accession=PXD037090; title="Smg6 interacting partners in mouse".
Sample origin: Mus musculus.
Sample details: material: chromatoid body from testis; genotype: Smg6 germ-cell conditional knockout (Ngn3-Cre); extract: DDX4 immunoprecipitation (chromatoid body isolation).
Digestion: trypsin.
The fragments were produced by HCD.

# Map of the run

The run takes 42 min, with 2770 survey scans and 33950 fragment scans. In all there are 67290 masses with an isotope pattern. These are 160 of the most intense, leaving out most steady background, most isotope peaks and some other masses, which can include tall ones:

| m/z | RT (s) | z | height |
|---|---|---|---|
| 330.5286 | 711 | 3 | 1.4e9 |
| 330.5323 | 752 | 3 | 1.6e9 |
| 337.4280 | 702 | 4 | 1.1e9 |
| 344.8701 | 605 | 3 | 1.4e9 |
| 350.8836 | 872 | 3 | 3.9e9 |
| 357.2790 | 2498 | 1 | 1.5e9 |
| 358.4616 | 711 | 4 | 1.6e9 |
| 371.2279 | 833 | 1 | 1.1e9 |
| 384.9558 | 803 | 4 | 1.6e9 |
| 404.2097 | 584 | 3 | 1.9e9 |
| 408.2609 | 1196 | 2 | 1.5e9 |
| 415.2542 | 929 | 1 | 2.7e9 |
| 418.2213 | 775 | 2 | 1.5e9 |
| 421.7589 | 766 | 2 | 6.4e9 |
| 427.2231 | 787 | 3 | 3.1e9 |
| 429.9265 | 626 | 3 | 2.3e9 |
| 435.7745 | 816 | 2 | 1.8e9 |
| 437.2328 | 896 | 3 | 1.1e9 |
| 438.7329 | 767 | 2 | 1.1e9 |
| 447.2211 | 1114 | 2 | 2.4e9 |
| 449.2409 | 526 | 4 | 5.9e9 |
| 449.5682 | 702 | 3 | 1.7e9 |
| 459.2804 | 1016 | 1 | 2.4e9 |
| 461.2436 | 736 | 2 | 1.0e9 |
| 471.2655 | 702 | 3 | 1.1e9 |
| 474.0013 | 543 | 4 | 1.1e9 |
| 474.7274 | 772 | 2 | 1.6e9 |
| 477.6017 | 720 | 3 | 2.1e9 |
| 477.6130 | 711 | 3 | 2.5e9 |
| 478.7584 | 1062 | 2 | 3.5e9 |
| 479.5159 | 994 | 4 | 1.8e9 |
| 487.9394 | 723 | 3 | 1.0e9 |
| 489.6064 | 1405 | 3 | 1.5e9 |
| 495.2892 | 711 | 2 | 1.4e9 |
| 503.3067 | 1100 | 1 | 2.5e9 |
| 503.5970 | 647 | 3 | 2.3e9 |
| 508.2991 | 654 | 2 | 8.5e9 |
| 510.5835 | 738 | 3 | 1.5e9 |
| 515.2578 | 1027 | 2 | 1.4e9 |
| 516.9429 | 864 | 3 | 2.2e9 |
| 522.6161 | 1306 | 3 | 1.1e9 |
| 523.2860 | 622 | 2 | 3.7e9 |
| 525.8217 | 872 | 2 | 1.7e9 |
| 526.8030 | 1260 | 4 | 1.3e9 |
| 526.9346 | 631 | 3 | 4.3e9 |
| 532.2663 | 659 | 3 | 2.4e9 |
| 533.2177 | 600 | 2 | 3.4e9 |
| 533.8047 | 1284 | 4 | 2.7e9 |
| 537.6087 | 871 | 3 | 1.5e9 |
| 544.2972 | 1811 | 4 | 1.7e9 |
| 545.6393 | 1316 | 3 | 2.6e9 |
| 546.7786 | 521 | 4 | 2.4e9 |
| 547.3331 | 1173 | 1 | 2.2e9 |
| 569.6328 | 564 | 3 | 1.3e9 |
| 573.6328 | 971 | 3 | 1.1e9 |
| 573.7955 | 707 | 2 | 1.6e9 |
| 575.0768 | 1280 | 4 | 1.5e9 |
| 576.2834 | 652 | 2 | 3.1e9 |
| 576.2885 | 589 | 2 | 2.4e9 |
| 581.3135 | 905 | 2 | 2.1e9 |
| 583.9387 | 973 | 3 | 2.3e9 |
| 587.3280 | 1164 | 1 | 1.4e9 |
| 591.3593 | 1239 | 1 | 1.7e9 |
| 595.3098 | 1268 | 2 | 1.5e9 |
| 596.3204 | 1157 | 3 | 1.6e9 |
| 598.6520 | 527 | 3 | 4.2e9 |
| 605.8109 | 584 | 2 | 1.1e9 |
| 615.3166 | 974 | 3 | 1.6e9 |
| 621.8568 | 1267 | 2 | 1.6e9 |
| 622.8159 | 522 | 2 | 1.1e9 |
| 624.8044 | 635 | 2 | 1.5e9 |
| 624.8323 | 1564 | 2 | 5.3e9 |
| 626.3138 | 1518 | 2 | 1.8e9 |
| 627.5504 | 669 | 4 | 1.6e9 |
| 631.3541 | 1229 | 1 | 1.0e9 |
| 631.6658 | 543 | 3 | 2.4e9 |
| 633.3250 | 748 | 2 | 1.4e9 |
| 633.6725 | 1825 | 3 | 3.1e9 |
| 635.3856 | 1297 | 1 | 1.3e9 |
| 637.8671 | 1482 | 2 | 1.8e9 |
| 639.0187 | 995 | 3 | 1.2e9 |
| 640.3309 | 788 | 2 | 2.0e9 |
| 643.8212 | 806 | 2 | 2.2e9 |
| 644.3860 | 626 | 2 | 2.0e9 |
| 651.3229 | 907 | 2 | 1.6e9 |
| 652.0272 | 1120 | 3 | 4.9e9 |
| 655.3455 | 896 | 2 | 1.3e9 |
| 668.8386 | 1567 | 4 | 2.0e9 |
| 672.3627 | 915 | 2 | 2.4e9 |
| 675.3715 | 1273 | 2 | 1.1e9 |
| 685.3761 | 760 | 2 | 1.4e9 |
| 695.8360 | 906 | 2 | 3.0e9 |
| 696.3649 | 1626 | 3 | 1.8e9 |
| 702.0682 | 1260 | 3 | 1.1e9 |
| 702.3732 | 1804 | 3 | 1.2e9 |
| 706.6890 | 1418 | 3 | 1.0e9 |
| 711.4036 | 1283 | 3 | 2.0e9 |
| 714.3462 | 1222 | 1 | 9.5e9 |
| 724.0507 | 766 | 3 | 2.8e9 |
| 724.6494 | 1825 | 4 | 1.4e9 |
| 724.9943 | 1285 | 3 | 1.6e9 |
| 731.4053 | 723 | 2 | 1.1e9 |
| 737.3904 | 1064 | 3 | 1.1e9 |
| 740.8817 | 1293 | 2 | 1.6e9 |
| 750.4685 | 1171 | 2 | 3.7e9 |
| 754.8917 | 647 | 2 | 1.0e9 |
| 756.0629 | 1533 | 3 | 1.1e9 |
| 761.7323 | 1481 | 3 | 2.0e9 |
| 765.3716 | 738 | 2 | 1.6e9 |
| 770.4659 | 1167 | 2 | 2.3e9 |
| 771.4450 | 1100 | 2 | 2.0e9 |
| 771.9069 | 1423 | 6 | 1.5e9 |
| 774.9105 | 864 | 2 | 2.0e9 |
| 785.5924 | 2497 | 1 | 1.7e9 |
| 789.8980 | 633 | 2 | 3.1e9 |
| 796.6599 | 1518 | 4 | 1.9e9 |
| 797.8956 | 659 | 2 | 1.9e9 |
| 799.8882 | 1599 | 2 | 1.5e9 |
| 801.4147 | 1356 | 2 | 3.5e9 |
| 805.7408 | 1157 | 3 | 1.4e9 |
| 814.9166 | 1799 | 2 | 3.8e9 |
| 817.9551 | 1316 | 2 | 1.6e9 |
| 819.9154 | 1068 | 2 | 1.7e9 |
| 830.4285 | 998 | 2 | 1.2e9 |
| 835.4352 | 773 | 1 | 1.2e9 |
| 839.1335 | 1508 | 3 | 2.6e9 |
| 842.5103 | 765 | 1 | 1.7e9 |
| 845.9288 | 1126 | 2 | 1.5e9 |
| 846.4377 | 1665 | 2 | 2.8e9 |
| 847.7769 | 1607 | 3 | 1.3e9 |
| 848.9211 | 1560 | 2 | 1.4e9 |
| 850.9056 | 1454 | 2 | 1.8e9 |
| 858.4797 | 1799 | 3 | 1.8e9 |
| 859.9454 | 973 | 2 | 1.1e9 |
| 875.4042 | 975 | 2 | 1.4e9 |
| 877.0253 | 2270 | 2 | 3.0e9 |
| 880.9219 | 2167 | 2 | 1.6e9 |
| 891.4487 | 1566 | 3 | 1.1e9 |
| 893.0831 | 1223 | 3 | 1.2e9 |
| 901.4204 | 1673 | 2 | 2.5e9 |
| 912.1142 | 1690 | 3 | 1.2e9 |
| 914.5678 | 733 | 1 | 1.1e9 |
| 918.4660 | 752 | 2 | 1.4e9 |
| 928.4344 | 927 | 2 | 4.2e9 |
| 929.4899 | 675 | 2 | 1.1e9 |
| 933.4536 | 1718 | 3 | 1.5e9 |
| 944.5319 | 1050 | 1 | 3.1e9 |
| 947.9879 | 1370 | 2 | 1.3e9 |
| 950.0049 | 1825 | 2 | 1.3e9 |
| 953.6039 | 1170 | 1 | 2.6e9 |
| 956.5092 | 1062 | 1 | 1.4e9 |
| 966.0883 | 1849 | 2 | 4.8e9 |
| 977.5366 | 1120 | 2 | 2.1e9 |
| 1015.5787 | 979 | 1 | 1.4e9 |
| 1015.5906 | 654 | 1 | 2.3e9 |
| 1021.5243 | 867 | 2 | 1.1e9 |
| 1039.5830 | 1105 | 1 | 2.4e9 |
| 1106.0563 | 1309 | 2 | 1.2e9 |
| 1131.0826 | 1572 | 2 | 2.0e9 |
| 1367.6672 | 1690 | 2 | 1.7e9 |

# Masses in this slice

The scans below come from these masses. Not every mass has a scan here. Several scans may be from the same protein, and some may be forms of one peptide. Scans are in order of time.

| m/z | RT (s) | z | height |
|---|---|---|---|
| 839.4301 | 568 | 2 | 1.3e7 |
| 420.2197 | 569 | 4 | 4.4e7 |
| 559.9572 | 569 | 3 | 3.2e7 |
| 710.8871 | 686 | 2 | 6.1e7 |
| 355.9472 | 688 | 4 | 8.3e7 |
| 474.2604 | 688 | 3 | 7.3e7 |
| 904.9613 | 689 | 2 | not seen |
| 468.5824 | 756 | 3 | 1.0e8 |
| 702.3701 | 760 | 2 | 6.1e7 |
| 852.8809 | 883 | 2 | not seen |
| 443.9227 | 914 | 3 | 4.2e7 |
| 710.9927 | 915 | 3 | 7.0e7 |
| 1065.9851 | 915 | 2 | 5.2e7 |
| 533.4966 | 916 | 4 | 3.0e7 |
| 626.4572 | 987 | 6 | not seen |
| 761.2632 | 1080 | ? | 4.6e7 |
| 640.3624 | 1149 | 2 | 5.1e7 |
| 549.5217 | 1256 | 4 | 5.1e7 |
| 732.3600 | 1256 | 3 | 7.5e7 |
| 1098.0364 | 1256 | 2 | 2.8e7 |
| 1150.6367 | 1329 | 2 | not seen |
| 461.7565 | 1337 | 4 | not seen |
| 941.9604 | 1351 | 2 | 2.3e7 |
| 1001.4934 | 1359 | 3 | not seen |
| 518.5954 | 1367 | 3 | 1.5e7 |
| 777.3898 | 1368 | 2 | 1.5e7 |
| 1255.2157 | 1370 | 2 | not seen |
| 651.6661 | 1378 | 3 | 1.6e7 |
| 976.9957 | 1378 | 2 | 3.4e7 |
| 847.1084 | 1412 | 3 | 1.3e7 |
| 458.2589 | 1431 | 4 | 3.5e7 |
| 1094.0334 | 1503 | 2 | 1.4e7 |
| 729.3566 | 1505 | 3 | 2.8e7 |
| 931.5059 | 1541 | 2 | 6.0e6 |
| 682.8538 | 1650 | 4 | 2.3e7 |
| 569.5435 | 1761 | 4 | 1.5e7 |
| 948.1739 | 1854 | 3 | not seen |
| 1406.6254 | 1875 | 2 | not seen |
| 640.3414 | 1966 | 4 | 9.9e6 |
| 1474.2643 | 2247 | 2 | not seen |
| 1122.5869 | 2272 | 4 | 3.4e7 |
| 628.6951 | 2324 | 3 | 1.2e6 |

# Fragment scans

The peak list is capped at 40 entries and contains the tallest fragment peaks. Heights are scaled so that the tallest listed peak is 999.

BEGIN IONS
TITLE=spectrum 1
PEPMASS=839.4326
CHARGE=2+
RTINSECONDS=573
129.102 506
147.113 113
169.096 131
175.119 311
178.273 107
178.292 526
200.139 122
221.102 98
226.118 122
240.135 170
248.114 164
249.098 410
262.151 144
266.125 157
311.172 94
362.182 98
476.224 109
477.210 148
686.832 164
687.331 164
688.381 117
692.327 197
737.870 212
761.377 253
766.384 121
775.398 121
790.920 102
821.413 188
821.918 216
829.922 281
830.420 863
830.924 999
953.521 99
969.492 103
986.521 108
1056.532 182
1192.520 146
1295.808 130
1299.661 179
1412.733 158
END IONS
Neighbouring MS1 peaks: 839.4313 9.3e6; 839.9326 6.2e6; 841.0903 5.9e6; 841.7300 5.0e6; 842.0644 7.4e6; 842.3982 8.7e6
Assigned peaks: 129.102 y1-H2O, 147.113 y1, 248.114 b2-H2O, 249.098 b2-NH3, 266.125 b2, 362.182 b3-NH3, 476.224 b4-H2O, 477.210 b4-NH3, 692.327 b6-NH3, 766.384 b13²⁺, 775.398 y13²⁺, 830.420 precursor-H2O²⁺, 830.924 precursor-NH3²⁺, 969.492 y8, 1056.532 y9, 1299.661 y11, 1412.733 y12
Potential peptides: {"QHLDKSLEENSHLK": "90%"}
Source protein: Centrosomal protein of 72 kDa (Cep72, Q9D3R3)

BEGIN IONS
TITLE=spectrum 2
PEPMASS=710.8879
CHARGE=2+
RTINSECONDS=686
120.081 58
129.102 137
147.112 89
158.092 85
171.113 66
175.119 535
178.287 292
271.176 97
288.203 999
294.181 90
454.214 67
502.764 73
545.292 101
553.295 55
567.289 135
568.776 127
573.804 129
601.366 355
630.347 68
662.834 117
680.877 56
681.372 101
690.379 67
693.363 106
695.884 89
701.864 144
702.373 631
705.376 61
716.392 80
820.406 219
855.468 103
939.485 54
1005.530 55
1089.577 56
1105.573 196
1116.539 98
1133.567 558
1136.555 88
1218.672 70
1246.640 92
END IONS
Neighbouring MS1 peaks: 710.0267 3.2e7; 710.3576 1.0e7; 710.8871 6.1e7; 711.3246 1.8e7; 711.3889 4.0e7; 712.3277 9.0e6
Assigned peaks: 158.092 y1-NH3, 171.113 internal GL, 175.119 y1, 271.176 y2-NH3, 288.203 y2, 502.764 b10²⁺, 545.292 y9-NH3²⁺, 567.289 b11²⁺, 573.804 y10-NH3²⁺, 601.366 y5, 630.347 y11-NH3²⁺, 702.373 precursor-NH3²⁺, 705.376 b7, 716.392 y6, 820.406 b8, 855.468 y7-NH3, 1089.577 y9-NH3, 1105.573 a11, 1116.539 b11-NH3, 1133.567 b11, 1246.640 b12
Potential peptides: {"SGLGPHRDLAELR": "90%"}
Source protein: Centrosomal protein of 72 kDa (Cep72, Q9D3R3)

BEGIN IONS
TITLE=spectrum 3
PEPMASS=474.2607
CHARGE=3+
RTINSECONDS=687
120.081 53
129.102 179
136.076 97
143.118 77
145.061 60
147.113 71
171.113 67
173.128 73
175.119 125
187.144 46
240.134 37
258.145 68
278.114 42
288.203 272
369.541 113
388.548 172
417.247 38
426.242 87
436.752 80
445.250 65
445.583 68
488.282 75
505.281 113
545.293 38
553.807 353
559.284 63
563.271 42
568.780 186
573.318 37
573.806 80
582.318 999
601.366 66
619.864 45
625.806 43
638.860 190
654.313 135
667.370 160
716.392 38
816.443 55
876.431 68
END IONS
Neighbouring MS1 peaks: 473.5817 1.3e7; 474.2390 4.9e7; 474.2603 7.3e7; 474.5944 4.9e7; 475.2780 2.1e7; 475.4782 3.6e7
Same neutral mass as scan 2, in a different charge state and at about the same time. The peaks in common include that scan's y1, y2, y5 and y6.
Assigned peaks: 143.118 internal GL-CO, 145.061 b2, 171.113 internal GL, 175.119 y1, 240.134 b3-H2O, 258.145 b3, 288.203 y2, 388.548 y10³⁺, 417.247 y3, 426.242 y11³⁺, 436.752 y7²⁺, 445.250 y12³⁺, 445.583 y12³⁺+i, 488.282 y4, 505.281 y8²⁺, 545.293 y9-NH3²⁺, 553.807 y9²⁺, 573.318 y10-H2O²⁺, 573.806 y10-NH3²⁺, 582.318 y10²⁺, 601.366 y5, 638.860 y11²⁺, 667.370 y12²⁺, 716.392 y6
Potential peptides: {"SGLGPHRDLAELR": "99%"}
Source protein: Centrosomal protein of 72 kDa (Cep72, Q9D3R3)

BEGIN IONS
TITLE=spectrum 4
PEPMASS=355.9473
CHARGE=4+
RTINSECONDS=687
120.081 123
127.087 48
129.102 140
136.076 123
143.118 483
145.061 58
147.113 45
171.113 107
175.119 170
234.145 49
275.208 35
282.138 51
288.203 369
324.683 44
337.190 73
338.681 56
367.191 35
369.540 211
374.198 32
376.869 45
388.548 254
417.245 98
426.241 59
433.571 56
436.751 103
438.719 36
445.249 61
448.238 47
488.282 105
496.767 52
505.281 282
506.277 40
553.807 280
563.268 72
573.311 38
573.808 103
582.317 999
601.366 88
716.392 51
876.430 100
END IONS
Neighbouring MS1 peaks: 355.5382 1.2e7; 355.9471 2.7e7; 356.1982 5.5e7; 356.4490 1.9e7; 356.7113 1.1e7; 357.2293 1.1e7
The same neutral mass as scan 3, in a different charge state and at about the same time. Shared peaks include that scan's y6, y7²⁺, y8²⁺, y9²⁺, y10²⁺, y10³⁺, y11³⁺ and y12³⁺.
Assigned peaks: 143.118 internal GL-CO, 145.061 b2, 171.113 internal GL, 175.119 y1, 288.203 y2, 337.190 y8³⁺, 369.540 y9³⁺, 388.548 y10³⁺, 417.245 y3, 426.241 y11³⁺, 436.751 y7²⁺, 445.249 y12³⁺, 448.238 internal GPHR, 488.282 y4, 496.767 y8-NH3²⁺, 505.281 y8²⁺, 553.807 y9²⁺, 573.311 y10-H2O²⁺, 573.808 y10-NH3²⁺, 582.317 y10²⁺, 601.366 y5, 716.392 y6
Potential peptides: {"SGLGPHRDLAELR": "99%"}
Source protein: Centrosomal protein of 72 kDa (Cep72, Q9D3R3)

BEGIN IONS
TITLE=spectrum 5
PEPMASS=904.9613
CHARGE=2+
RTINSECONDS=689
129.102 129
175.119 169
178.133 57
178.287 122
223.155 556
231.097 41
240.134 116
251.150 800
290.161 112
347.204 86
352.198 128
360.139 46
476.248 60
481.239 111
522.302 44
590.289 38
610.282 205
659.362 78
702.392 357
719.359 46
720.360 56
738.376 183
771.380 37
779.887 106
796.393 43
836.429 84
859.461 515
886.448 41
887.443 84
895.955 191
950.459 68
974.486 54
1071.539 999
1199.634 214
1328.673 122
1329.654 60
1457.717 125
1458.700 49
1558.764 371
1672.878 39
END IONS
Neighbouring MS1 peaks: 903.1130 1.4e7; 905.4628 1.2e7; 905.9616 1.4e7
Assigned peaks: 175.119 y1, 223.155 a2, 231.097 internal TE, 251.150 b2, 347.204 y3, 352.198 b3, 360.139 internal TEE, 476.248 y4, 481.239 b4, 590.289 y5, 610.282 b5, 720.360 b6-H2O, 738.376 b6, 771.380 y14-NH3²⁺, 779.887 y14²⁺, 836.429 y15²⁺, 859.461 y8, 895.955 precursor-H2O²⁺, 950.459 b8, 974.486 y9, 1071.539 y10, 1199.634 y11, 1328.673 y12, 1457.717 y13, 1558.764 y14
Potential peptides: {"HLTEEKPDGLVNEATR": "99%"}
Source protein: Zinc-regulated GTPase metalloprotein activator 1 (Zng1, Q8VEH6)

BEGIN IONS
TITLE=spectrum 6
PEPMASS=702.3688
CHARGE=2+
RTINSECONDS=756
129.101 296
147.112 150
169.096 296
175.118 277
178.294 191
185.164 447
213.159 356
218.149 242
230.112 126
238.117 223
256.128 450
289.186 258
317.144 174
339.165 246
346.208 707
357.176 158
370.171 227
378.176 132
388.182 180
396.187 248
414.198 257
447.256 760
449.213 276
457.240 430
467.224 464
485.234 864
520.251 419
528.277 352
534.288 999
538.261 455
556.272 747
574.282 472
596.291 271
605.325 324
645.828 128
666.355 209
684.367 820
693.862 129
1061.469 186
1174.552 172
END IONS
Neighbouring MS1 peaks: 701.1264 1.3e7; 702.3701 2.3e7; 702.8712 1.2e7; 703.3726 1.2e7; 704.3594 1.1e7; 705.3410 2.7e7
Assigned peaks: 175.118 y1, 185.164 a2, 213.159 b2, 596.291 y9²⁺, 645.828 y10²⁺, 693.862 precursor-NH3²⁺, 1061.469 y8-NH3, 1174.552 y9-NH3
Potential peptides: {"LVLC[+57.0215]EETVRER": "90%"}
Source protein: Centrosomal protein of 72 kDa (Cep72, Q9D3R3)

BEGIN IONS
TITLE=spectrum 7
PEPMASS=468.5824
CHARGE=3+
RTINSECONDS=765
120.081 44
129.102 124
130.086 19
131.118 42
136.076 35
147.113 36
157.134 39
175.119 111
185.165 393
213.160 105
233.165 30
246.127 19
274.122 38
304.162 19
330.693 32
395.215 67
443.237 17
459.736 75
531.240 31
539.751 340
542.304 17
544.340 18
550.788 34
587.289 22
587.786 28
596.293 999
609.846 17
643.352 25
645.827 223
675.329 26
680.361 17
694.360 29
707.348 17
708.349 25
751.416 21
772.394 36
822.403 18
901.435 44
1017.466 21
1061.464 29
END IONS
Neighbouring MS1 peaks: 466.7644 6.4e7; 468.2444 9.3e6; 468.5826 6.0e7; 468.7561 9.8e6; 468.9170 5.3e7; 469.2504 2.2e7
Same neutral mass as scan 6, in a different charge state and at about the same time. The peaks in common include scan 6's b2, y1, y9²⁺ and y10²⁺.
Assigned peaks: 175.119 y1, 185.165 a2, 213.160 b2, 246.127 internal LC[+57.0215]-CO, 274.122 internal LC[+57.0215], 304.162 y2, 330.693 y5²⁺, 395.215 y6²⁺, 443.237 y3-NH3, 459.736 y7²⁺, 531.240 y8-NH3²⁺, 539.751 y8²⁺, 542.304 y4-NH3, 550.788 b9²⁺, 587.289 y9-H2O²⁺, 587.786 y9-NH3²⁺, 596.293 y9²⁺, 643.352 y5-NH3, 645.827 y10²⁺, 772.394 y6-NH3, 901.435 y7-NH3, 1061.464 y8-NH3
Potential peptides: {"LVLC[+57.0215]EETVRER": "99%"}
Source protein: Centrosomal protein of 72 kDa (Cep72, Q9D3R3)

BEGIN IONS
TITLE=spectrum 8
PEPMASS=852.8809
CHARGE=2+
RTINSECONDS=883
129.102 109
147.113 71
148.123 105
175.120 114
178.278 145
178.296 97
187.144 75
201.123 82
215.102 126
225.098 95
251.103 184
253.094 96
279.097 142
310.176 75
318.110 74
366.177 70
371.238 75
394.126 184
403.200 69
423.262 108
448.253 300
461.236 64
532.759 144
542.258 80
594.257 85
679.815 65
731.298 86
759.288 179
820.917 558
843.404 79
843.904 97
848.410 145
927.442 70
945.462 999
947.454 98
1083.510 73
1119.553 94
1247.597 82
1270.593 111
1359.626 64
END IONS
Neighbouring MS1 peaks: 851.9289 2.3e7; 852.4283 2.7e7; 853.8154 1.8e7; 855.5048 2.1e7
Assigned peaks: no assignments
Potential peptides: unidentified

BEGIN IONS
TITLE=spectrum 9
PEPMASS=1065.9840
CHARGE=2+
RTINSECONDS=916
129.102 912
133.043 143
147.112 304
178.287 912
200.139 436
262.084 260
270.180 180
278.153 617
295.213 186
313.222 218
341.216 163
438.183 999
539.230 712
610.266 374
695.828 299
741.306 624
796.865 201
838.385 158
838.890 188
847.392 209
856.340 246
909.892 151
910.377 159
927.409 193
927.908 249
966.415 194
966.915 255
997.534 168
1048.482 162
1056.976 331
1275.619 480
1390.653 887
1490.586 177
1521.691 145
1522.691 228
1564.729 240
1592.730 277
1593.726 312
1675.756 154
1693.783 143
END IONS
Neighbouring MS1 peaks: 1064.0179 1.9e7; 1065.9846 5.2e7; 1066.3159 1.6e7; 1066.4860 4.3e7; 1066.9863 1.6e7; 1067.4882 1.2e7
Assigned peaks: 129.102 y1-H2O, 133.043 C(cam) immonium, 147.112 y1, 200.139 b2, 262.084 internal TC[+57.0215], 278.153 y2, 295.213 b3-H2O, 313.222 b3, 438.183 y3, 539.230 y4, 610.266 y5, 695.828 b12²⁺, 741.306 y6, 796.865 b14²⁺, 838.385 b15-H2O²⁺, 838.890 b15-H2O²⁺+i, 847.392 b15²⁺, 856.340 y7, 927.409 b16²⁺, 927.908 b16²⁺+i, 966.415 y16²⁺, 966.915 y16²⁺+i, 997.534 b9, 1056.976 precursor-H2O²⁺, 1275.619 b11, 1390.653 b12, 1490.586 y12, 1521.691 b13, 1522.691 b13+i, 1564.729 a14, 1592.730 b14, 1593.726 b14+i, 1675.756 b15-H2O, 1693.783 b15
Potential peptides: {"AKLAEQAERYDDMATC[+57.0215]MK": "99%"}
Source protein: 14-3-3 protein theta (Ywhaq, P68254)

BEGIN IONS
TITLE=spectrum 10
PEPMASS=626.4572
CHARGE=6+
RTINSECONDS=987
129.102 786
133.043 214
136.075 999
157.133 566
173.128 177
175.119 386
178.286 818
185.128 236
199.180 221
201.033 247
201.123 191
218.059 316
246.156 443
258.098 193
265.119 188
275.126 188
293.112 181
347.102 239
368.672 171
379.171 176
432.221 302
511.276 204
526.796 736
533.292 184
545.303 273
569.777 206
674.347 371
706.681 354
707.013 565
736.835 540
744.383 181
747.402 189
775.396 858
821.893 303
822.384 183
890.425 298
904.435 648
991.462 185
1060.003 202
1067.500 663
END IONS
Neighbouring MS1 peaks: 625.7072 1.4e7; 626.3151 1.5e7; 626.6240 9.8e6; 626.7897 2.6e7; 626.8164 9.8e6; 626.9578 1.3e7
Assigned peaks: 133.043 C(cam) immonium, 175.119 y1, 218.059 b2, 246.156 y2, 347.102 internal C[+57.0215]GE, 379.171 internal PGHS, 511.276 y4, 706.681 y18³⁺, 707.013 y18³⁺+i, 736.835 y12²⁺, 744.383 y19³⁺, 747.402 y6, 821.893 y14²⁺, 890.425 y15²⁺
Potential peptides: {"GC[+57.0215]PGHSPQDQLC[+57.0215]GELPLQHGLPEAC[+57.0215]HMHVQHAR": "90%"}
Source protein: Centrosomal protein of 72 kDa (Cep72, Q9D3R3)

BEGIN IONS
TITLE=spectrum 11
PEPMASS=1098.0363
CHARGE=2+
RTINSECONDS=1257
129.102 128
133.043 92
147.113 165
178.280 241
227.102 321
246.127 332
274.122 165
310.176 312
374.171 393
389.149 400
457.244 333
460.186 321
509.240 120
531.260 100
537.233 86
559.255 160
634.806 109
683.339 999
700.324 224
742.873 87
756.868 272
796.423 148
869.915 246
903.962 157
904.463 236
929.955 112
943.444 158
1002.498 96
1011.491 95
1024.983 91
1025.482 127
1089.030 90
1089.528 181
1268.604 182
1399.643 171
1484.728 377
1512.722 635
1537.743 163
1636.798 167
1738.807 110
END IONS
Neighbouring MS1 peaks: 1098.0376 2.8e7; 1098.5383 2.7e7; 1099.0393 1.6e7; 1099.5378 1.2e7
Assigned peaks: 129.102 y1-H2O, 133.043 a1, 147.113 y1, 227.102 internal PE, 246.127 a2, 274.122 b2, 310.176 y2, 374.171 internal EML, 389.149 b3, 457.244 y3, 460.186 b4, 531.260 a5, 537.233 internal PEFY, 559.255 b5, 634.806 b11²⁺, 683.339 y5, 700.324 b12²⁺, 756.868 b13²⁺, 796.423 y6, 869.915 b15²⁺, 903.962 y15²⁺, 904.463 y15²⁺+i, 943.444 b16²⁺, 1002.498 b9, 1024.983 b17²⁺, 1025.482 b17²⁺+i, 1089.030 precursor-H2O²⁺, 1089.528 precursor-NH3²⁺, 1268.604 b11, 1399.643 b12, 1484.728 a13, 1512.722 b13, 1537.743 y12
Potential peptides: {"C[+57.0215]LDAVVSTRHEMLPEFYK": "99%"}
Source protein: Cullin-associated NEDD8-dissociated protein 1 (Cand1, Q6ZQ38)

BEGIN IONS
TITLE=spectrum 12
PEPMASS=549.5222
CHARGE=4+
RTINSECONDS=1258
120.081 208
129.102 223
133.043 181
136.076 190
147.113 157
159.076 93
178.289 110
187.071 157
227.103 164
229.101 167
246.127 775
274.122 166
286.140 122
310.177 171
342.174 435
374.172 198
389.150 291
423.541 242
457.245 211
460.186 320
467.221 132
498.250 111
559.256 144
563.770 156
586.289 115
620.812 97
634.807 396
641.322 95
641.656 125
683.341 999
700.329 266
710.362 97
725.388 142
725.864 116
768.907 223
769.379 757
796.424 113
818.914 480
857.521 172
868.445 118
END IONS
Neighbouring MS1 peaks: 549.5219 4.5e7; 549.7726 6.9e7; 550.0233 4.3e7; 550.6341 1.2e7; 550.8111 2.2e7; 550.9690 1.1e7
Same neutral mass as scan 11, at another charge and at about the same time. The peaks in common include that scan's b5, b11²⁺, b12²⁺, y1, y2, y3, y5 and y6.
Assigned peaks: 120.081 F immonium, 129.102 y1-H2O, 133.043 a1, 136.076 Y immonium, 147.113 y1, 159.076 internal DA-CO, 187.071 internal DA, 227.103 internal PE, 246.127 a2, 274.122 b2, 286.140 internal DAV, 310.177 y2, 342.174 y5²⁺, 374.172 internal PEF, 389.150 b3, 423.541 b11³⁺, 457.245 y3, 460.186 b4, 467.221 b12³⁺, 559.256 b5, 586.289 y4, 634.807 b11²⁺, 641.322 y16³⁺, 641.656 y16³⁺+i, 683.341 y5, 700.329 b12²⁺, 725.864 y11²⁺, 769.379 y12²⁺, 796.424 y6, 818.914 y13²⁺, 868.445 y14²⁺
Potential peptides: {"C[+57.0215]LDAVVSTRHEMLPEFYK": "99%"}
Source protein: Cullin-associated NEDD8-dissociated protein 1 (Cand1, Q6ZQ38)

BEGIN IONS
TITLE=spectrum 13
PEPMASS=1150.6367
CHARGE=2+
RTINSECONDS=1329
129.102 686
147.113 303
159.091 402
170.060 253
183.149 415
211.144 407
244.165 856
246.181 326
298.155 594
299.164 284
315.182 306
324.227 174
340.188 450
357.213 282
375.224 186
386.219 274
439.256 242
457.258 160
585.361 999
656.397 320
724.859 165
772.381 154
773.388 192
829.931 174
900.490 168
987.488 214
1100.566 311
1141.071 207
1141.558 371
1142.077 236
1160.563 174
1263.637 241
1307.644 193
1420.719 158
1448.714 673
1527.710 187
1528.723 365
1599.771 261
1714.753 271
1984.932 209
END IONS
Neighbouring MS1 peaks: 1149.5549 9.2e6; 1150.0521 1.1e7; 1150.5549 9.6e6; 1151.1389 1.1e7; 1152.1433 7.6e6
Assigned peaks: 129.102 y1-H2O, 147.113 y1, 244.165 y2, 324.227 internal PLL, 724.859 b15²⁺, 773.388 b16²⁺, 829.931 b17²⁺, 987.488 b11, 1100.566 b12, 1263.637 b13, 1420.719 a15, 1448.714 b15
Potential peptides: {"SRPSSASSGAVLYGQPLLVSVPK": "90%"}
Source protein: Ubiquitin carboxyl-terminal hydrolase 4 (Usp4, P35123)
Another precursor seems to contribute: WKAANEAGYFNEEMAPIEVK (2+, m/z 1149.05): 246.181 y2, 315.182 b2, 375.224 y3, 386.219 b3, 457.258 b4, 585.361 y5, 656.397 y6

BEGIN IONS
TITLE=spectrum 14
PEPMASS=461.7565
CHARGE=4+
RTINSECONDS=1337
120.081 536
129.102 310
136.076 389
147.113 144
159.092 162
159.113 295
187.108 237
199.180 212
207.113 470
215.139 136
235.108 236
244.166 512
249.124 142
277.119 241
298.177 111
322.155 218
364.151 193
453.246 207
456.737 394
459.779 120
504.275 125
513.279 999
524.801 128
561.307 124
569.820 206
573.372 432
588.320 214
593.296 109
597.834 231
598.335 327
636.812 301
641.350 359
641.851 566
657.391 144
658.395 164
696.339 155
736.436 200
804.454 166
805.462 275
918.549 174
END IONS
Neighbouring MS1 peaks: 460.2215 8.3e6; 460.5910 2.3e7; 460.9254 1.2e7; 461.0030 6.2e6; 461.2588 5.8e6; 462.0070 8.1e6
Assigned peaks: 129.102 y1-H2O, 136.076 Y immonium, 147.113 y1, 298.177 b3-H2O, 456.737 y7²⁺, 504.275 y8-H2O²⁺, 513.279 y8²⁺, 561.307 y9-NH3²⁺, 569.820 y9²⁺
Potential peptides: {"TTLLNYILTEQHNRK": "90%"}
Source protein: Zinc-regulated GTPase metalloprotein activator 1 (Zng1, Q8VEH6)

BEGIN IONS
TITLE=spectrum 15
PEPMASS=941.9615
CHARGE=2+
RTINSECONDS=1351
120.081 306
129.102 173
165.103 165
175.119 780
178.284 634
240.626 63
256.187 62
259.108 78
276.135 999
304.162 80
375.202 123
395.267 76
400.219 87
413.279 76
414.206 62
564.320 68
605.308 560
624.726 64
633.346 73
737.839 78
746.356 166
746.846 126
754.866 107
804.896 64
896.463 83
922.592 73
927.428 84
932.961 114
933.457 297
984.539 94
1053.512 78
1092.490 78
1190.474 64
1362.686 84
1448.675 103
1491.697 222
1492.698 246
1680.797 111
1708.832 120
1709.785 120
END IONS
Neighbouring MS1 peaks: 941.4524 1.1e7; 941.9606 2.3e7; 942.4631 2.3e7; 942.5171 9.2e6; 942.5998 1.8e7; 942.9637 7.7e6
Assigned peaks: 120.081 F immonium, 175.119 y1, 259.108 b2-NH3, 276.135 b2, 304.162 y2, 375.202 b3, 400.219 y3-NH3, 564.320 y4, 605.308 y9²⁺, 633.346 y5-H2O, 746.356 y12-NH3²⁺, 754.866 y12²⁺, 932.961 precursor-H2O²⁺, 933.457 precursor-NH3²⁺, 1053.512 y8, 1448.675 b12-H2O, 1491.697 y12-NH3, 1492.698 y12-NH3+i, 1708.832 b14
Potential peptides: {"FQVPSDREC[+57.0215]LSFLER": "99%"}
Source protein: Centrosomal protein of 72 kDa (Cep72, Q9D3R3)

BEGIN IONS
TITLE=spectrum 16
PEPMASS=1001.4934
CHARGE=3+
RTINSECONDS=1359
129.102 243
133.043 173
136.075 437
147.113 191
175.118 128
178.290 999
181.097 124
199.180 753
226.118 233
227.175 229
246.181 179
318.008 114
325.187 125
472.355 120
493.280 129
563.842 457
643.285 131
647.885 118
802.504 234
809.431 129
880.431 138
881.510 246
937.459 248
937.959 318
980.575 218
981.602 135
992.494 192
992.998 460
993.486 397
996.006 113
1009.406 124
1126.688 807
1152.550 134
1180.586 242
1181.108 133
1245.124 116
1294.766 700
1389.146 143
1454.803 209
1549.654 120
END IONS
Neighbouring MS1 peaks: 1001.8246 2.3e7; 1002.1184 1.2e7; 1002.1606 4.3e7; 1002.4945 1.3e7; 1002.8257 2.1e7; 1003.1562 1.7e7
Assigned peaks: 129.102 y1-H2O, 133.043 C(cam) immonium, 136.075 Y immonium, 147.113 y1, 199.180 a2, 226.118 internal PQ, 227.175 b2, 246.181 y2, 325.187 internal PQV, 472.355 y4, 563.842 y10²⁺, 643.285 b6, 647.885 y12²⁺, 802.504 y7, 809.431 y14²⁺, 996.006 y19²⁺, 1126.688 y10, 1180.586 y23²⁺, 1245.124 y24²⁺, 1294.766 y12, 1454.803 y13
Potential peptides: {"LLDGDEGPNTGGMGAYC[+57.0215]PAPQVSKDLLVK": "90%"}
Source protein: Trifunctional purine biosynthetic protein adenosine-3 (Gart, Q64737)

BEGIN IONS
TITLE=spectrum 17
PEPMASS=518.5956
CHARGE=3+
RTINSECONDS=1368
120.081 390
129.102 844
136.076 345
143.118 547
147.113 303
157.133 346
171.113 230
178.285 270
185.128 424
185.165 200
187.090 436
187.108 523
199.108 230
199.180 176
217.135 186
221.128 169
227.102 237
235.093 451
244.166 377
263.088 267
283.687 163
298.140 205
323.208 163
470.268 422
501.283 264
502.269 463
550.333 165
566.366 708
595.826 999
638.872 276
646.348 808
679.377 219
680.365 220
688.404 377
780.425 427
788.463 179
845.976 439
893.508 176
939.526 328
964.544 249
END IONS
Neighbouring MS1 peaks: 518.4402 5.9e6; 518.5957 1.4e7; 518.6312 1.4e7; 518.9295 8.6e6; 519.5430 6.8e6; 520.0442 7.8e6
Assigned peaks: 120.081 F immonium, 129.102 y1-H2O, 147.113 y1, 235.093 a2, 263.088 b2, 298.140 internal PEA, 550.333 y5, 595.826 y11²⁺, 646.348 y12²⁺, 679.377 y6, 780.425 y7, 893.508 y8, 964.544 y9
Potential peptides: {"MMTPEALTEAFGKK": "99%"}
Source protein: 5'-nucleotidase domain-containing protein 1 (Nt5dc1, Q8C5P5)

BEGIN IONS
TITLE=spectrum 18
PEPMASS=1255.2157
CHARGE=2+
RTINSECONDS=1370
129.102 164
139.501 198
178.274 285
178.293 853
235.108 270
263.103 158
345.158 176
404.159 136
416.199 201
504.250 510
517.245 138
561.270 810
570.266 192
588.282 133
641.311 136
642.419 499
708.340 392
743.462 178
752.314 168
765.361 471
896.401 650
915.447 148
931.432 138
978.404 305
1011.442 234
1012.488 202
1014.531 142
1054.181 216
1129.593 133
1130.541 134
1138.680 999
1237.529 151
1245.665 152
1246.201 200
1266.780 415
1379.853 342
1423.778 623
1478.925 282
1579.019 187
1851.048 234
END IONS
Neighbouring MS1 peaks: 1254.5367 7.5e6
Assigned peaks: no assignments
Potential peptides: not identified

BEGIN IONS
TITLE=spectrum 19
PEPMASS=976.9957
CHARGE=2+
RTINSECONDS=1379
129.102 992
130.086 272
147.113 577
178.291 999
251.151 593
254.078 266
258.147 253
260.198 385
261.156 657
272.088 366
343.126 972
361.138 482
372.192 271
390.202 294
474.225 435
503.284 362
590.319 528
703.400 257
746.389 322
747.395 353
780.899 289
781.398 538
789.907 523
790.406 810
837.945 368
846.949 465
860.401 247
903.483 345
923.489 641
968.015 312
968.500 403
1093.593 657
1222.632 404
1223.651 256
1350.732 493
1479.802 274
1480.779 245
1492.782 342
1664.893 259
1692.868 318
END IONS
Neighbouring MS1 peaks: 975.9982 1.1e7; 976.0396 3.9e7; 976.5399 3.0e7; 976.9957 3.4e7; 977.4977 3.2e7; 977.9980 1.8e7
Assigned peaks: 129.102 y1-H2O, 130.086 y1-NH3, 147.113 y1, 258.147 internal EK, 261.156 y2, 272.088 b3-H2O, 343.126 b4-H2O, 361.138 b4, 372.192 y3-H2O, 390.202 y3, 474.225 b5, 503.284 y4, 590.319 y5, 703.400 y6, 860.401 b8, 923.489 y8, 968.500 precursor-NH3²⁺, 1093.593 y10, 1222.632 y11, 1350.732 y12
Potential peptides: {"DSSALEKEGIGYLSLENK": "99%"}
Source protein: Centrosomal protein of 72 kDa (Cep72, Q9D3R3)

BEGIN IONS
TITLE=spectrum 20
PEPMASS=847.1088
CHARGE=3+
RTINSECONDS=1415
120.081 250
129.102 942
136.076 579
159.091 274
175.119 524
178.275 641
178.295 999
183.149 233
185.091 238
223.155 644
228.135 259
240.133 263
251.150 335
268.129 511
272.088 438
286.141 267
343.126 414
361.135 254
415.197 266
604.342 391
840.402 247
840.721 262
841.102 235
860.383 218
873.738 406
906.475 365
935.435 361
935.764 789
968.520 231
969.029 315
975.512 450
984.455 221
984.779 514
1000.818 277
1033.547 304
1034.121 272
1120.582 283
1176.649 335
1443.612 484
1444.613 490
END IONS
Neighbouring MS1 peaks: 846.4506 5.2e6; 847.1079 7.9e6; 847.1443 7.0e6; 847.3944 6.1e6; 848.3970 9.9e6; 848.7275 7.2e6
Assigned peaks: 136.076 Y immonium, 175.119 y1, 228.135 internal GIG, 272.088 b3-H2O, 343.126 b4-H2O, 361.135 b4, 604.342 y5, 841.102 precursor-NH3³⁺, 860.383 b8, 968.520 y17²⁺, 969.029 y17²⁺+i, 975.512 y8
Potential peptides: {"DSSALEKEGIGYLSLENKTLQSR with an M+1 precursor": "90%"}
Source protein: Centrosomal protein of 72 kDa (Cep72, Q9D3R3)

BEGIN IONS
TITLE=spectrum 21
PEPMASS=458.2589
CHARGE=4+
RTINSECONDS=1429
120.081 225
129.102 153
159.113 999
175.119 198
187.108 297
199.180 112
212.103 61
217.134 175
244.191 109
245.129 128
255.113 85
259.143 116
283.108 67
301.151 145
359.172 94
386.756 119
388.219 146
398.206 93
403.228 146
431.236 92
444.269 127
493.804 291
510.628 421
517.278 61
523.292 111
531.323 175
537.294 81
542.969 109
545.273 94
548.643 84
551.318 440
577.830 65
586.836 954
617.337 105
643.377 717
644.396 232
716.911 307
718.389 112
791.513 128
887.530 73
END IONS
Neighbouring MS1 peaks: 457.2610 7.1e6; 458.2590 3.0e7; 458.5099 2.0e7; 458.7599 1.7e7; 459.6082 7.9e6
Assigned peaks: 120.081 F immonium, 159.113 a2, 175.119 y1, 187.108 b2, 212.103 internal NP, 217.134 internal PF-CO, 245.129 internal PF, 301.151 b3, 359.172 internal NPF, 386.756 y6²⁺, 398.206 b4, 403.228 y3, 444.269 y7²⁺, 493.804 y8²⁺, 510.628 y13³⁺, 517.278 a5, 531.323 y4, 545.273 b5, 548.643 y14³⁺, 551.318 y9²⁺, 577.830 y10-H2O²⁺, 586.836 y10²⁺, 643.377 y11²⁺, 716.911 y12²⁺, 887.530 y7
Potential peptides: {"SVNPFLADVDKLKLDR": "99%"}
Source protein: Cytoskeleton-associated protein 5 (Ckap5, A2AGT5)

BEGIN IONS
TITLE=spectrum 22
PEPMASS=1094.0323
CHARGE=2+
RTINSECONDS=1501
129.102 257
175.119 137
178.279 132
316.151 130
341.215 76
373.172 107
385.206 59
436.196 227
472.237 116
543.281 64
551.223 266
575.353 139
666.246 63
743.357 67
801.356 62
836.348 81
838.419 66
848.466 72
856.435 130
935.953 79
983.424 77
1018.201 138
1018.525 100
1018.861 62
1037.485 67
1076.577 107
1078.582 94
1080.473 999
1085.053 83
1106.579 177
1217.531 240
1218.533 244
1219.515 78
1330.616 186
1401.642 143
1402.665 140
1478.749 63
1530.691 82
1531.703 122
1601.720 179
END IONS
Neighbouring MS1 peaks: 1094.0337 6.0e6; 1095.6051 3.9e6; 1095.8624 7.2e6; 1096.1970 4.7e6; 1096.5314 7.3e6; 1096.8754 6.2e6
Assigned peaks: 175.119 y1, 316.151 b3, 341.215 internal LGVA, 373.172 internal SDLG, 385.206 internal DLGV, 436.196 y3, 551.223 y4, 666.246 y5, 836.348 y7, 838.419 b9-H2O, 856.435 b9, 935.953 y17²⁺, 983.424 y8, 1078.582 a11, 1080.473 y9, 1106.579 b11, 1217.531 y10, 1218.533 y10+i, 1330.616 y11, 1401.642 y12, 1530.691 y13, 1531.703 y13+i, 1601.720 y14
Potential peptides: {"ISDLGVAEALHPFAVDDTC[+57.0215]R with an M+1 precursor": "99%"}
Source protein: Serine/threonine-protein kinase STK11 (Stk11, Q9WTK7)

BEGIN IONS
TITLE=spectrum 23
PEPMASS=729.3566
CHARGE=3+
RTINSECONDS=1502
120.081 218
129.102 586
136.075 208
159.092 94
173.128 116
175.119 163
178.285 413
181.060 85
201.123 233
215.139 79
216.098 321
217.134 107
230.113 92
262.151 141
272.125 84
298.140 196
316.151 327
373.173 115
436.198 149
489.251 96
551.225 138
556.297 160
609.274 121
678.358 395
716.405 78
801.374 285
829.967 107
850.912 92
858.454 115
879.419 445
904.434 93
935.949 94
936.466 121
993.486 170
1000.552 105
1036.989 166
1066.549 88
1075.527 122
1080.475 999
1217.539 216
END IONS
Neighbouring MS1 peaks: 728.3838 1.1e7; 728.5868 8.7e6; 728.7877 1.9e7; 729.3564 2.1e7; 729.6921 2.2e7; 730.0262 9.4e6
Assigned peaks: 120.081 F immonium, 173.128 a2, 175.119 y1, 201.123 b2, 272.125 internal AEA, 298.140 b3-H2O, 316.151 b3, 373.173 internal SDLG, 436.198 y3, 551.225 y4, 609.274 y10²⁺, 801.374 y14²⁺, 850.912 y15²⁺, 879.419 y16²⁺, 1036.989 y19²⁺, 1080.475 y9, 1217.539 y10
Potential peptides: {"ISDLGVAEALHPFAVDDTC[+57.0215]R": "99%"}
Source protein: Serine/threonine-protein kinase STK11 (Stk11, Q9WTK7)

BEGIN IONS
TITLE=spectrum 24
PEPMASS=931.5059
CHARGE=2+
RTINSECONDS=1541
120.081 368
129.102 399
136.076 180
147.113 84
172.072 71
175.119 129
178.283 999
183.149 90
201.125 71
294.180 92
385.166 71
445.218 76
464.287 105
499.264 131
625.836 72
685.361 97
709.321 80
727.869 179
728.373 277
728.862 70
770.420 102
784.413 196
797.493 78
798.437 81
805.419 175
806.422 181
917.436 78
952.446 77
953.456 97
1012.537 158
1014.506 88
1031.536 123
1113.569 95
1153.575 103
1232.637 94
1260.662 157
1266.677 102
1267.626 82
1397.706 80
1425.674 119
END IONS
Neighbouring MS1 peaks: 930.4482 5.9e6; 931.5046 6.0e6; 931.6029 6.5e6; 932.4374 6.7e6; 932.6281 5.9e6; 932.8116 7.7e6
Assigned peaks: 120.081 F immonium, 129.102 y1-H2O, 147.113 y1, 294.180 y2, 464.287 y4, 499.264 b4, 685.361 b6, 727.869 b13²⁺, 728.373 b13²⁺+i, 784.413 b14²⁺, 798.437 b7, 1012.537 b9, 1113.569 b10, 1260.662 b11, 1397.706 b12
Potential peptides: {"LRNDSVIVDTFHGLFK with an M+1 precursor": "99%"}
Source protein: Ubiquitin carboxyl-terminal hydrolase 4 (Usp4, P35123)

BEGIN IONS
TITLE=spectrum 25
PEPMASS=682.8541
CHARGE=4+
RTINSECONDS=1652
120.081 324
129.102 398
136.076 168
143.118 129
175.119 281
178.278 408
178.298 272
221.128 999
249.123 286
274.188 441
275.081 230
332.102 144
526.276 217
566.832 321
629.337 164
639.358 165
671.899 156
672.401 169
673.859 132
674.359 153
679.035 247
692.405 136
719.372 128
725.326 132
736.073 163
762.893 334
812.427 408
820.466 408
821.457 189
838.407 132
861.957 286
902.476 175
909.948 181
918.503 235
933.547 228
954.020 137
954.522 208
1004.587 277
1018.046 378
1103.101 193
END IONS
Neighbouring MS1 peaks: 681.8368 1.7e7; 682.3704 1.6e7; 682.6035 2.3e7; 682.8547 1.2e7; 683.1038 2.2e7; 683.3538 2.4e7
Assigned peaks: 120.081 F immonium, 175.119 y1, 221.128 a2, 249.123 b2, 274.188 y2, 275.081 internal NC[+57.0215], 332.102 internal NC[+57.0215]G, 526.276 y4, 639.358 y5, 679.035 y19³⁺, 719.372 y12²⁺, 762.893 y13²⁺, 812.427 y14²⁺, 861.957 y15²⁺, 918.503 y16²⁺, 954.020 y17²⁺, 954.522 y17²⁺+i, 1018.046 y19²⁺, 1103.101 y21²⁺
Potential peptides: {"TFNC[+57.0215]GIGAALVVSKDQAEQVLHDVR with an M+1 precursor": "99%"}
Source protein: Trifunctional purine biosynthetic protein adenosine-3 (Gart, Q64737)

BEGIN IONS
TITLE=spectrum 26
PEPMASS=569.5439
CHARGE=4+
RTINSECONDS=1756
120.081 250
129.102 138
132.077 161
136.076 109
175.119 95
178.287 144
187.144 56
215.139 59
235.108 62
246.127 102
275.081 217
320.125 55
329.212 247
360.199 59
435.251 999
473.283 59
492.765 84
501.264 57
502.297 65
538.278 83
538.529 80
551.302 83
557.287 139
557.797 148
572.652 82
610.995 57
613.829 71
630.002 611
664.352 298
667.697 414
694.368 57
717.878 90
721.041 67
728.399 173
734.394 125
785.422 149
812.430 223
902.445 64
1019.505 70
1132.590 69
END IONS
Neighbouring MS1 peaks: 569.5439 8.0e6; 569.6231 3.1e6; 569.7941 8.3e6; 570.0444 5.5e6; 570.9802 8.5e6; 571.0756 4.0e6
Assigned peaks: 120.081 F immonium, 175.119 y1, 187.144 internal TL-CO, 215.139 internal TL, 275.081 b2, 320.125 internal GDF, 329.212 y5²⁺, 435.251 y7²⁺, 492.765 y8²⁺, 557.287 y9²⁺, 572.652 y14³⁺, 610.995 y15³⁺, 613.829 y10²⁺, 630.002 y16³⁺, 664.352 y11²⁺, 667.697 y17³⁺, 721.041 y18³⁺, 728.399 y12²⁺
Potential peptides: {"NC[+57.0215]IGDFLKTLEDPDLNVRR": "99%"}
Source protein: Cullin-associated NEDD8-dissociated protein 1 (Cand1, Q6ZQ38)

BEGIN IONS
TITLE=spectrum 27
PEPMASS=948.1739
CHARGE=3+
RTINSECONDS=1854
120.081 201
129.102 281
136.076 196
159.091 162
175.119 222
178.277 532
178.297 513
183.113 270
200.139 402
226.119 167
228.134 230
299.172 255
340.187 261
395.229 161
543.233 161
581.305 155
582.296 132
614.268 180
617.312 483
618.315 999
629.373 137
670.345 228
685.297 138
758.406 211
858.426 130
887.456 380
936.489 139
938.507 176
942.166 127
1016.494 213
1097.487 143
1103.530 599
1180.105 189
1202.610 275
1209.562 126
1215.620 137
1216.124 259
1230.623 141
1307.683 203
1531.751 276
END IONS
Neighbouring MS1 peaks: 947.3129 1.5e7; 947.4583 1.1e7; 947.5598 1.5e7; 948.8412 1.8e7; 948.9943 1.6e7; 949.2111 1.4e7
Assigned peaks: 175.119 y1, 200.139 a2, 228.134 b2, 299.172 b3, 395.229 b4-NH3, 581.305 b6-NH3, 629.373 y5, 758.406 y6, 887.456 y7, 938.507 b9-NH3, 942.166 precursor-NH3³⁺, 1016.494 y8, 1103.530 y9, 1180.105 y20²⁺, 1202.610 y10, 1215.620 y21²⁺, 1216.124 y21²⁺+i, 1307.683 y23²⁺, 1531.751 y13
Potential peptides: {"QVALADMILINKTDLVSEEELNNLR with an M+1 precursor": "99%"}
Source protein: Zinc-regulated GTPase metalloprotein activator 1 (Zng1, Q8VEH6)

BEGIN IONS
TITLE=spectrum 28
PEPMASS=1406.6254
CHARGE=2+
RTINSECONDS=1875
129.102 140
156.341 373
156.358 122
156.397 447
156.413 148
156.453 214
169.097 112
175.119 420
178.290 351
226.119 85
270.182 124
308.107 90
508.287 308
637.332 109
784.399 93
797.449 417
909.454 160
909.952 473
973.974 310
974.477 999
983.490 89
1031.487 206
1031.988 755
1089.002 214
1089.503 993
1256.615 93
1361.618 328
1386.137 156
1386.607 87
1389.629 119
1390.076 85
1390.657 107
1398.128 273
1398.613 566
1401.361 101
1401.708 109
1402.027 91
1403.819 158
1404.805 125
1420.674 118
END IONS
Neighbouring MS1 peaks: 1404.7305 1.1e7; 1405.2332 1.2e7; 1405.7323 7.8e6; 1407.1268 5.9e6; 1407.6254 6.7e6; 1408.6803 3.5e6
Assigned peaks: 175.119 y1, 308.107 b2, 508.287 y4, 637.332 y5, 784.399 y6, 909.454 y14²⁺, 973.974 y15²⁺, 983.490 y8, 1031.487 y16²⁺, 1089.002 y17²⁺, 1256.615 y10
Potential peptides: {"FC[+57.0215]NVDDDELREYC[+57.0215]IQAFESFVR": "99%"}
Source protein: Cullin-associated NEDD8-dissociated protein 1 (Cand1, Q6ZQ38)

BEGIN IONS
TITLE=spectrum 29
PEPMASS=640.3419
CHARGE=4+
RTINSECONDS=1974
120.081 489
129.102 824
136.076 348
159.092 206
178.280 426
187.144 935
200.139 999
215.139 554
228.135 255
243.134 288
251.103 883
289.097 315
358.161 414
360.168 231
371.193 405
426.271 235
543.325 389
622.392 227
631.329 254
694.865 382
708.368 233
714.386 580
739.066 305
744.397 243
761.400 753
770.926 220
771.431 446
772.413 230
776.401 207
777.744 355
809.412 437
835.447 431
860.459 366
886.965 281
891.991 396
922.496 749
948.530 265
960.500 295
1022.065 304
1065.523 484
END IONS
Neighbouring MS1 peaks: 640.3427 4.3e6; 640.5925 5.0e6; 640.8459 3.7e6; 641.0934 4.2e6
Assigned peaks: 120.081 F immonium, 200.139 a2, 228.135 b2, 360.168 y3, 714.386 y13²⁺, 770.926 y14²⁺, 777.744 y20³⁺, 835.447 y15²⁺, 891.991 y16²⁺, 948.530 y17²⁺, 1022.065 y18²⁺
Potential peptides: {"NIC[+57.0215]QFLIEIGLAKDDQLKVHGF": "90%"}
Source protein: Eukaryotic translation initiation factor 1 (Eif1, P48024)

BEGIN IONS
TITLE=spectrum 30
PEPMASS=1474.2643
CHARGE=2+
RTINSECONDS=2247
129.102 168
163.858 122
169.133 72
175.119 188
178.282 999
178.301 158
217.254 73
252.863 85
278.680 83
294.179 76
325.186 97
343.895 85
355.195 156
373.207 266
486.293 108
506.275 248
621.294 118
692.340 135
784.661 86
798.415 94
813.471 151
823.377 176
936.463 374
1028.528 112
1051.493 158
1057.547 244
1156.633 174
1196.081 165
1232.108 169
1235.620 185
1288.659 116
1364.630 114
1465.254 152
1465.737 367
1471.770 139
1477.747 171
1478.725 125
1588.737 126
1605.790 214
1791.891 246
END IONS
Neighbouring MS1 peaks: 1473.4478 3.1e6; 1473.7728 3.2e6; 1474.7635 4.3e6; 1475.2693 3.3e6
Assigned peaks: 175.119 y1, 355.195 b4-H2O, 373.207 b4, 486.293 b5, 506.275 y4, 621.294 y5, 692.340 y6, 813.471 b8, 823.377 y7, 936.463 y8, 1051.493 y9, 1057.547 b10, 1156.633 b11, 1196.081 y21²⁺, 1235.620 y11, 1364.630 y12, 1465.254 precursor-H2O²⁺, 1465.737 precursor-NH3²⁺, 1477.747 y13, 1605.790 y14, 1791.891 y16
Potential peptides: {"LTSAIAKQEDVSVQLEALDIMADMLSR": "99%"}
Source protein: Cullin-associated NEDD8-dissociated protein 1 (Cand1, Q6ZQ38)

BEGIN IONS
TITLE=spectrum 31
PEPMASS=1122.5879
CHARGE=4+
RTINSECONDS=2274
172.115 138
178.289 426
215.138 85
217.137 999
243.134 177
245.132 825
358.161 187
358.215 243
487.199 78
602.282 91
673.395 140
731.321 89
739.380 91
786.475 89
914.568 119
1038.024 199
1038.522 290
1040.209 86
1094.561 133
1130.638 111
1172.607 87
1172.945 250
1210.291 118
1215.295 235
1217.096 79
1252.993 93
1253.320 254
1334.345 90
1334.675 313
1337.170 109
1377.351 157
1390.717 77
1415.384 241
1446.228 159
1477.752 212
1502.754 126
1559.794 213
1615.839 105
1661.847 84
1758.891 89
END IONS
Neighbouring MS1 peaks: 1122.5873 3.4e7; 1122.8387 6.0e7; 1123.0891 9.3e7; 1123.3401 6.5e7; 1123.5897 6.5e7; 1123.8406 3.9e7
Assigned peaks: 217.137 a2, 245.132 b2, 358.215 b3, 487.199 internal LEDE, 602.282 b5, 673.395 y6, 731.321 b6, 739.380 y13²⁺, 786.475 y7, 914.568 y8, 1038.024 y19²⁺, 1038.522 y19²⁺+i, 1094.561 y20²⁺, 1130.638 y10, 1172.607 y32³⁺, 1172.945 y32³⁺+i, 1215.295 y33³⁺, 1252.993 y34³⁺, 1253.320 y34³⁺+i, 1334.345 y36³⁺, 1334.675 y36³⁺+i, 1337.170 y24²⁺, 1377.351 y37³⁺, 1390.717 y12, 1446.228 y26²⁺, 1477.752 y13, 1502.754 y27²⁺, 1615.839 y29²⁺, 1661.847 y15
Potential peptides: {"MLLEDELQDAVLLLFANKQDLPNAMAISEMTDKLGLQSLR": "90%"}
Source protein: ADP-ribosylation factor 4 (Arf4, P61750)

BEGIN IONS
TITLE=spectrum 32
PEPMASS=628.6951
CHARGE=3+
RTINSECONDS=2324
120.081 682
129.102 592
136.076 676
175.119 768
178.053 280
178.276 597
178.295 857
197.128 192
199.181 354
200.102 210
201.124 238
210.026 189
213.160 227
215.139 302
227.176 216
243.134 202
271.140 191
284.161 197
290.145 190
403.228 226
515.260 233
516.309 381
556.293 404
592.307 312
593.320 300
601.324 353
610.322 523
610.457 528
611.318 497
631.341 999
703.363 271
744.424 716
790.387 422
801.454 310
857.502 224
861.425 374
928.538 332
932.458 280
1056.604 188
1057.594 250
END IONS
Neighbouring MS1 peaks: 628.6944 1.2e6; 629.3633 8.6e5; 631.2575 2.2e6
Assigned peaks: 175.119 y1, 284.161 b3-H2O, 290.145 y2, 403.228 y3, 516.309 y4, 601.324 b6, 631.341 y5, 744.424 y6, 857.502 y7, 928.538 y8, 1057.594 y9
Potential peptides: {"STLEVALLEALLDLIDR": "99%"}
Source protein: Centrosomal protein of 72 kDa (Cep72, Q9D3R3)

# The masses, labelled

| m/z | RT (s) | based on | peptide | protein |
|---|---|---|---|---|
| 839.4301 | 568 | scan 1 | QHLDKSLEENSHLK | Cep72 |
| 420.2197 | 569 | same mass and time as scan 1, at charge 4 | QHLDKSLEENSHLK | Cep72 |
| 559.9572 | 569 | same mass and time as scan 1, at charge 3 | QHLDKSLEENSHLK | Cep72 |
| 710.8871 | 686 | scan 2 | SGLGPHRDLAELR | Cep72 |
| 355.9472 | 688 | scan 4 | SGLGPHRDLAELR | Cep72 |
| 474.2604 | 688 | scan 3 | SGLGPHRDLAELR | Cep72 |
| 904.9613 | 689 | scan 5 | HLTEEKPDGLVNEATR | Zng1 |
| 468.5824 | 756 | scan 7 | LVLC[+57.0215]EETVRER | Cep72 |
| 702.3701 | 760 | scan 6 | LVLC[+57.0215]EETVRER | Cep72 |
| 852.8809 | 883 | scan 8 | unassigned | - |
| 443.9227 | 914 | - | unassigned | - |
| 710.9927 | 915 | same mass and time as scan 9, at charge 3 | AKLAEQAERYDDMATC[+57.0215]MK | Ywhaq |
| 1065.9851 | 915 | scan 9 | AKLAEQAERYDDMATC[+57.0215]MK | Ywhaq |
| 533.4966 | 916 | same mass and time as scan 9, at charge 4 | AKLAEQAERYDDMATC[+57.0215]MK | Ywhaq |
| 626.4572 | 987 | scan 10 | GC[+57.0215]PGHSPQDQLC[+57.0215]GELPLQHGLPEAC[+57.0215]HMHVQHAR | Cep72 |
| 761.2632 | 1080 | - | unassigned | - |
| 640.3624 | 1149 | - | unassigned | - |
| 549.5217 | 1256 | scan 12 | C[+57.0215]LDAVVSTRHEMLPEFYK | Cand1 |
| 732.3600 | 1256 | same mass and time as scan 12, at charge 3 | C[+57.0215]LDAVVSTRHEMLPEFYK | Cand1 |
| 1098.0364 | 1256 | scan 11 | C[+57.0215]LDAVVSTRHEMLPEFYK | Cand1 |
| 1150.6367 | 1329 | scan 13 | SRPSSASSGAVLYGQPLLVSVPK | Usp4 |
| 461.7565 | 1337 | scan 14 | TTLLNYILTEQHNRK | Zng1 |
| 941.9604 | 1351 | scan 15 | FQVPSDREC[+57.0215]LSFLER | Cep72 |
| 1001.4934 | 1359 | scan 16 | LLDGDEGPNTGGMGAYC[+57.0215]PAPQVSKDLLVK | Gart |
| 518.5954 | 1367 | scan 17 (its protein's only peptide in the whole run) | MMTPEALTEAFGKK | Nt5dc1 (rests on one peptide) |
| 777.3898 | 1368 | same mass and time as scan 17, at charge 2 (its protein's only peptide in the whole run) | MMTPEALTEAFGKK | Nt5dc1 (rests on one peptide) |
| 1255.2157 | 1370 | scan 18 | unassigned | - |
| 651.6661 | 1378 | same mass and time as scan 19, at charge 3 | DSSALEKEGIGYLSLENK | Cep72 |
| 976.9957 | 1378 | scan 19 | DSSALEKEGIGYLSLENK | Cep72 |
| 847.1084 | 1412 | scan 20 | DSSALEKEGIGYLSLENKTLQSR with an M+1 precursor | Cep72 |
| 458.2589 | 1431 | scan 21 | SVNPFLADVDKLKLDR | Ckap5 |
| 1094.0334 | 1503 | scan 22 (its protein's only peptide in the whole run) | ISDLGVAEALHPFAVDDTC[+57.0215]R with an M+1 precursor | Stk11 (rests on one peptide) |
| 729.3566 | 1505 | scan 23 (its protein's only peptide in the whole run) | ISDLGVAEALHPFAVDDTC[+57.0215]R | Stk11 (rests on one peptide) |
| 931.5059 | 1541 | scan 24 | LRNDSVIVDTFHGLFK with an M+1 precursor | Usp4 |
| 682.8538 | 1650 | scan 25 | TFNC[+57.0215]GIGAALVVSKDQAEQVLHDVR with an M+1 precursor | Gart |
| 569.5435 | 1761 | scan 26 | NC[+57.0215]IGDFLKTLEDPDLNVRR | Cand1 |
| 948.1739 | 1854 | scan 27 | QVALADMILINKTDLVSEEELNNLR with an M+1 precursor | Zng1 |
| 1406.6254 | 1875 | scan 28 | FC[+57.0215]NVDDDELREYC[+57.0215]IQAFESFVR | Cand1 |
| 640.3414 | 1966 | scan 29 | NIC[+57.0215]QFLIEIGLAKDDQLKVHGF | Eif1 |
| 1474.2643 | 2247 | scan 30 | LTSAIAKQEDVSVQLEALDIMADMLSR | Cand1 |
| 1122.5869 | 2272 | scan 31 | MLLEDELQDAVLLLFANKQDLPNAMAISEMTDKLGLQSLR | Arf4 |
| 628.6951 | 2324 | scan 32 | STLEVALLEALLDLIDR | Cep72 |

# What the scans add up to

- Scans 1, 2, 3, 4, 6, 7, 10, 15, 19, 20 and 32: 8 peptides of Centrosomal protein of 72 kDa (Cep72, Q9D3R3). These scans cover residues 7-30, 261-293, 340-354, 415-431, 464-486 and 517-530 of its 646 residues.
- Scans 5, 14 and 27: 3 peptides of Zinc-regulated GTPase metalloprotein activator 1 (Zng1, Q8VEH6). These scans cover residues 54-68 and 175-215 of its 393 residues.
- Scans 11, 12, 26, 28 and 30: 4 peptides of Cullin-associated NEDD8-dissociated protein 1 (Cand1, Q6ZQ38). These scans cover residues 138-164, 263-284, 356-373 and 1006-1024 of its 1230 residues.
- Scans 13 and 24: 2 peptides of Ubiquitin carboxyl-terminal hydrolase 4 (Usp4, P35123). These scans cover residues 441-456 and 589-611 of its 962 residues.
- Scans 16 and 25: 2 peptides of Trifunctional purine biosynthetic protein adenosine-3 (Gart, Q64737). These scans cover residues 221-249 and 730-754 of its 1010 residues.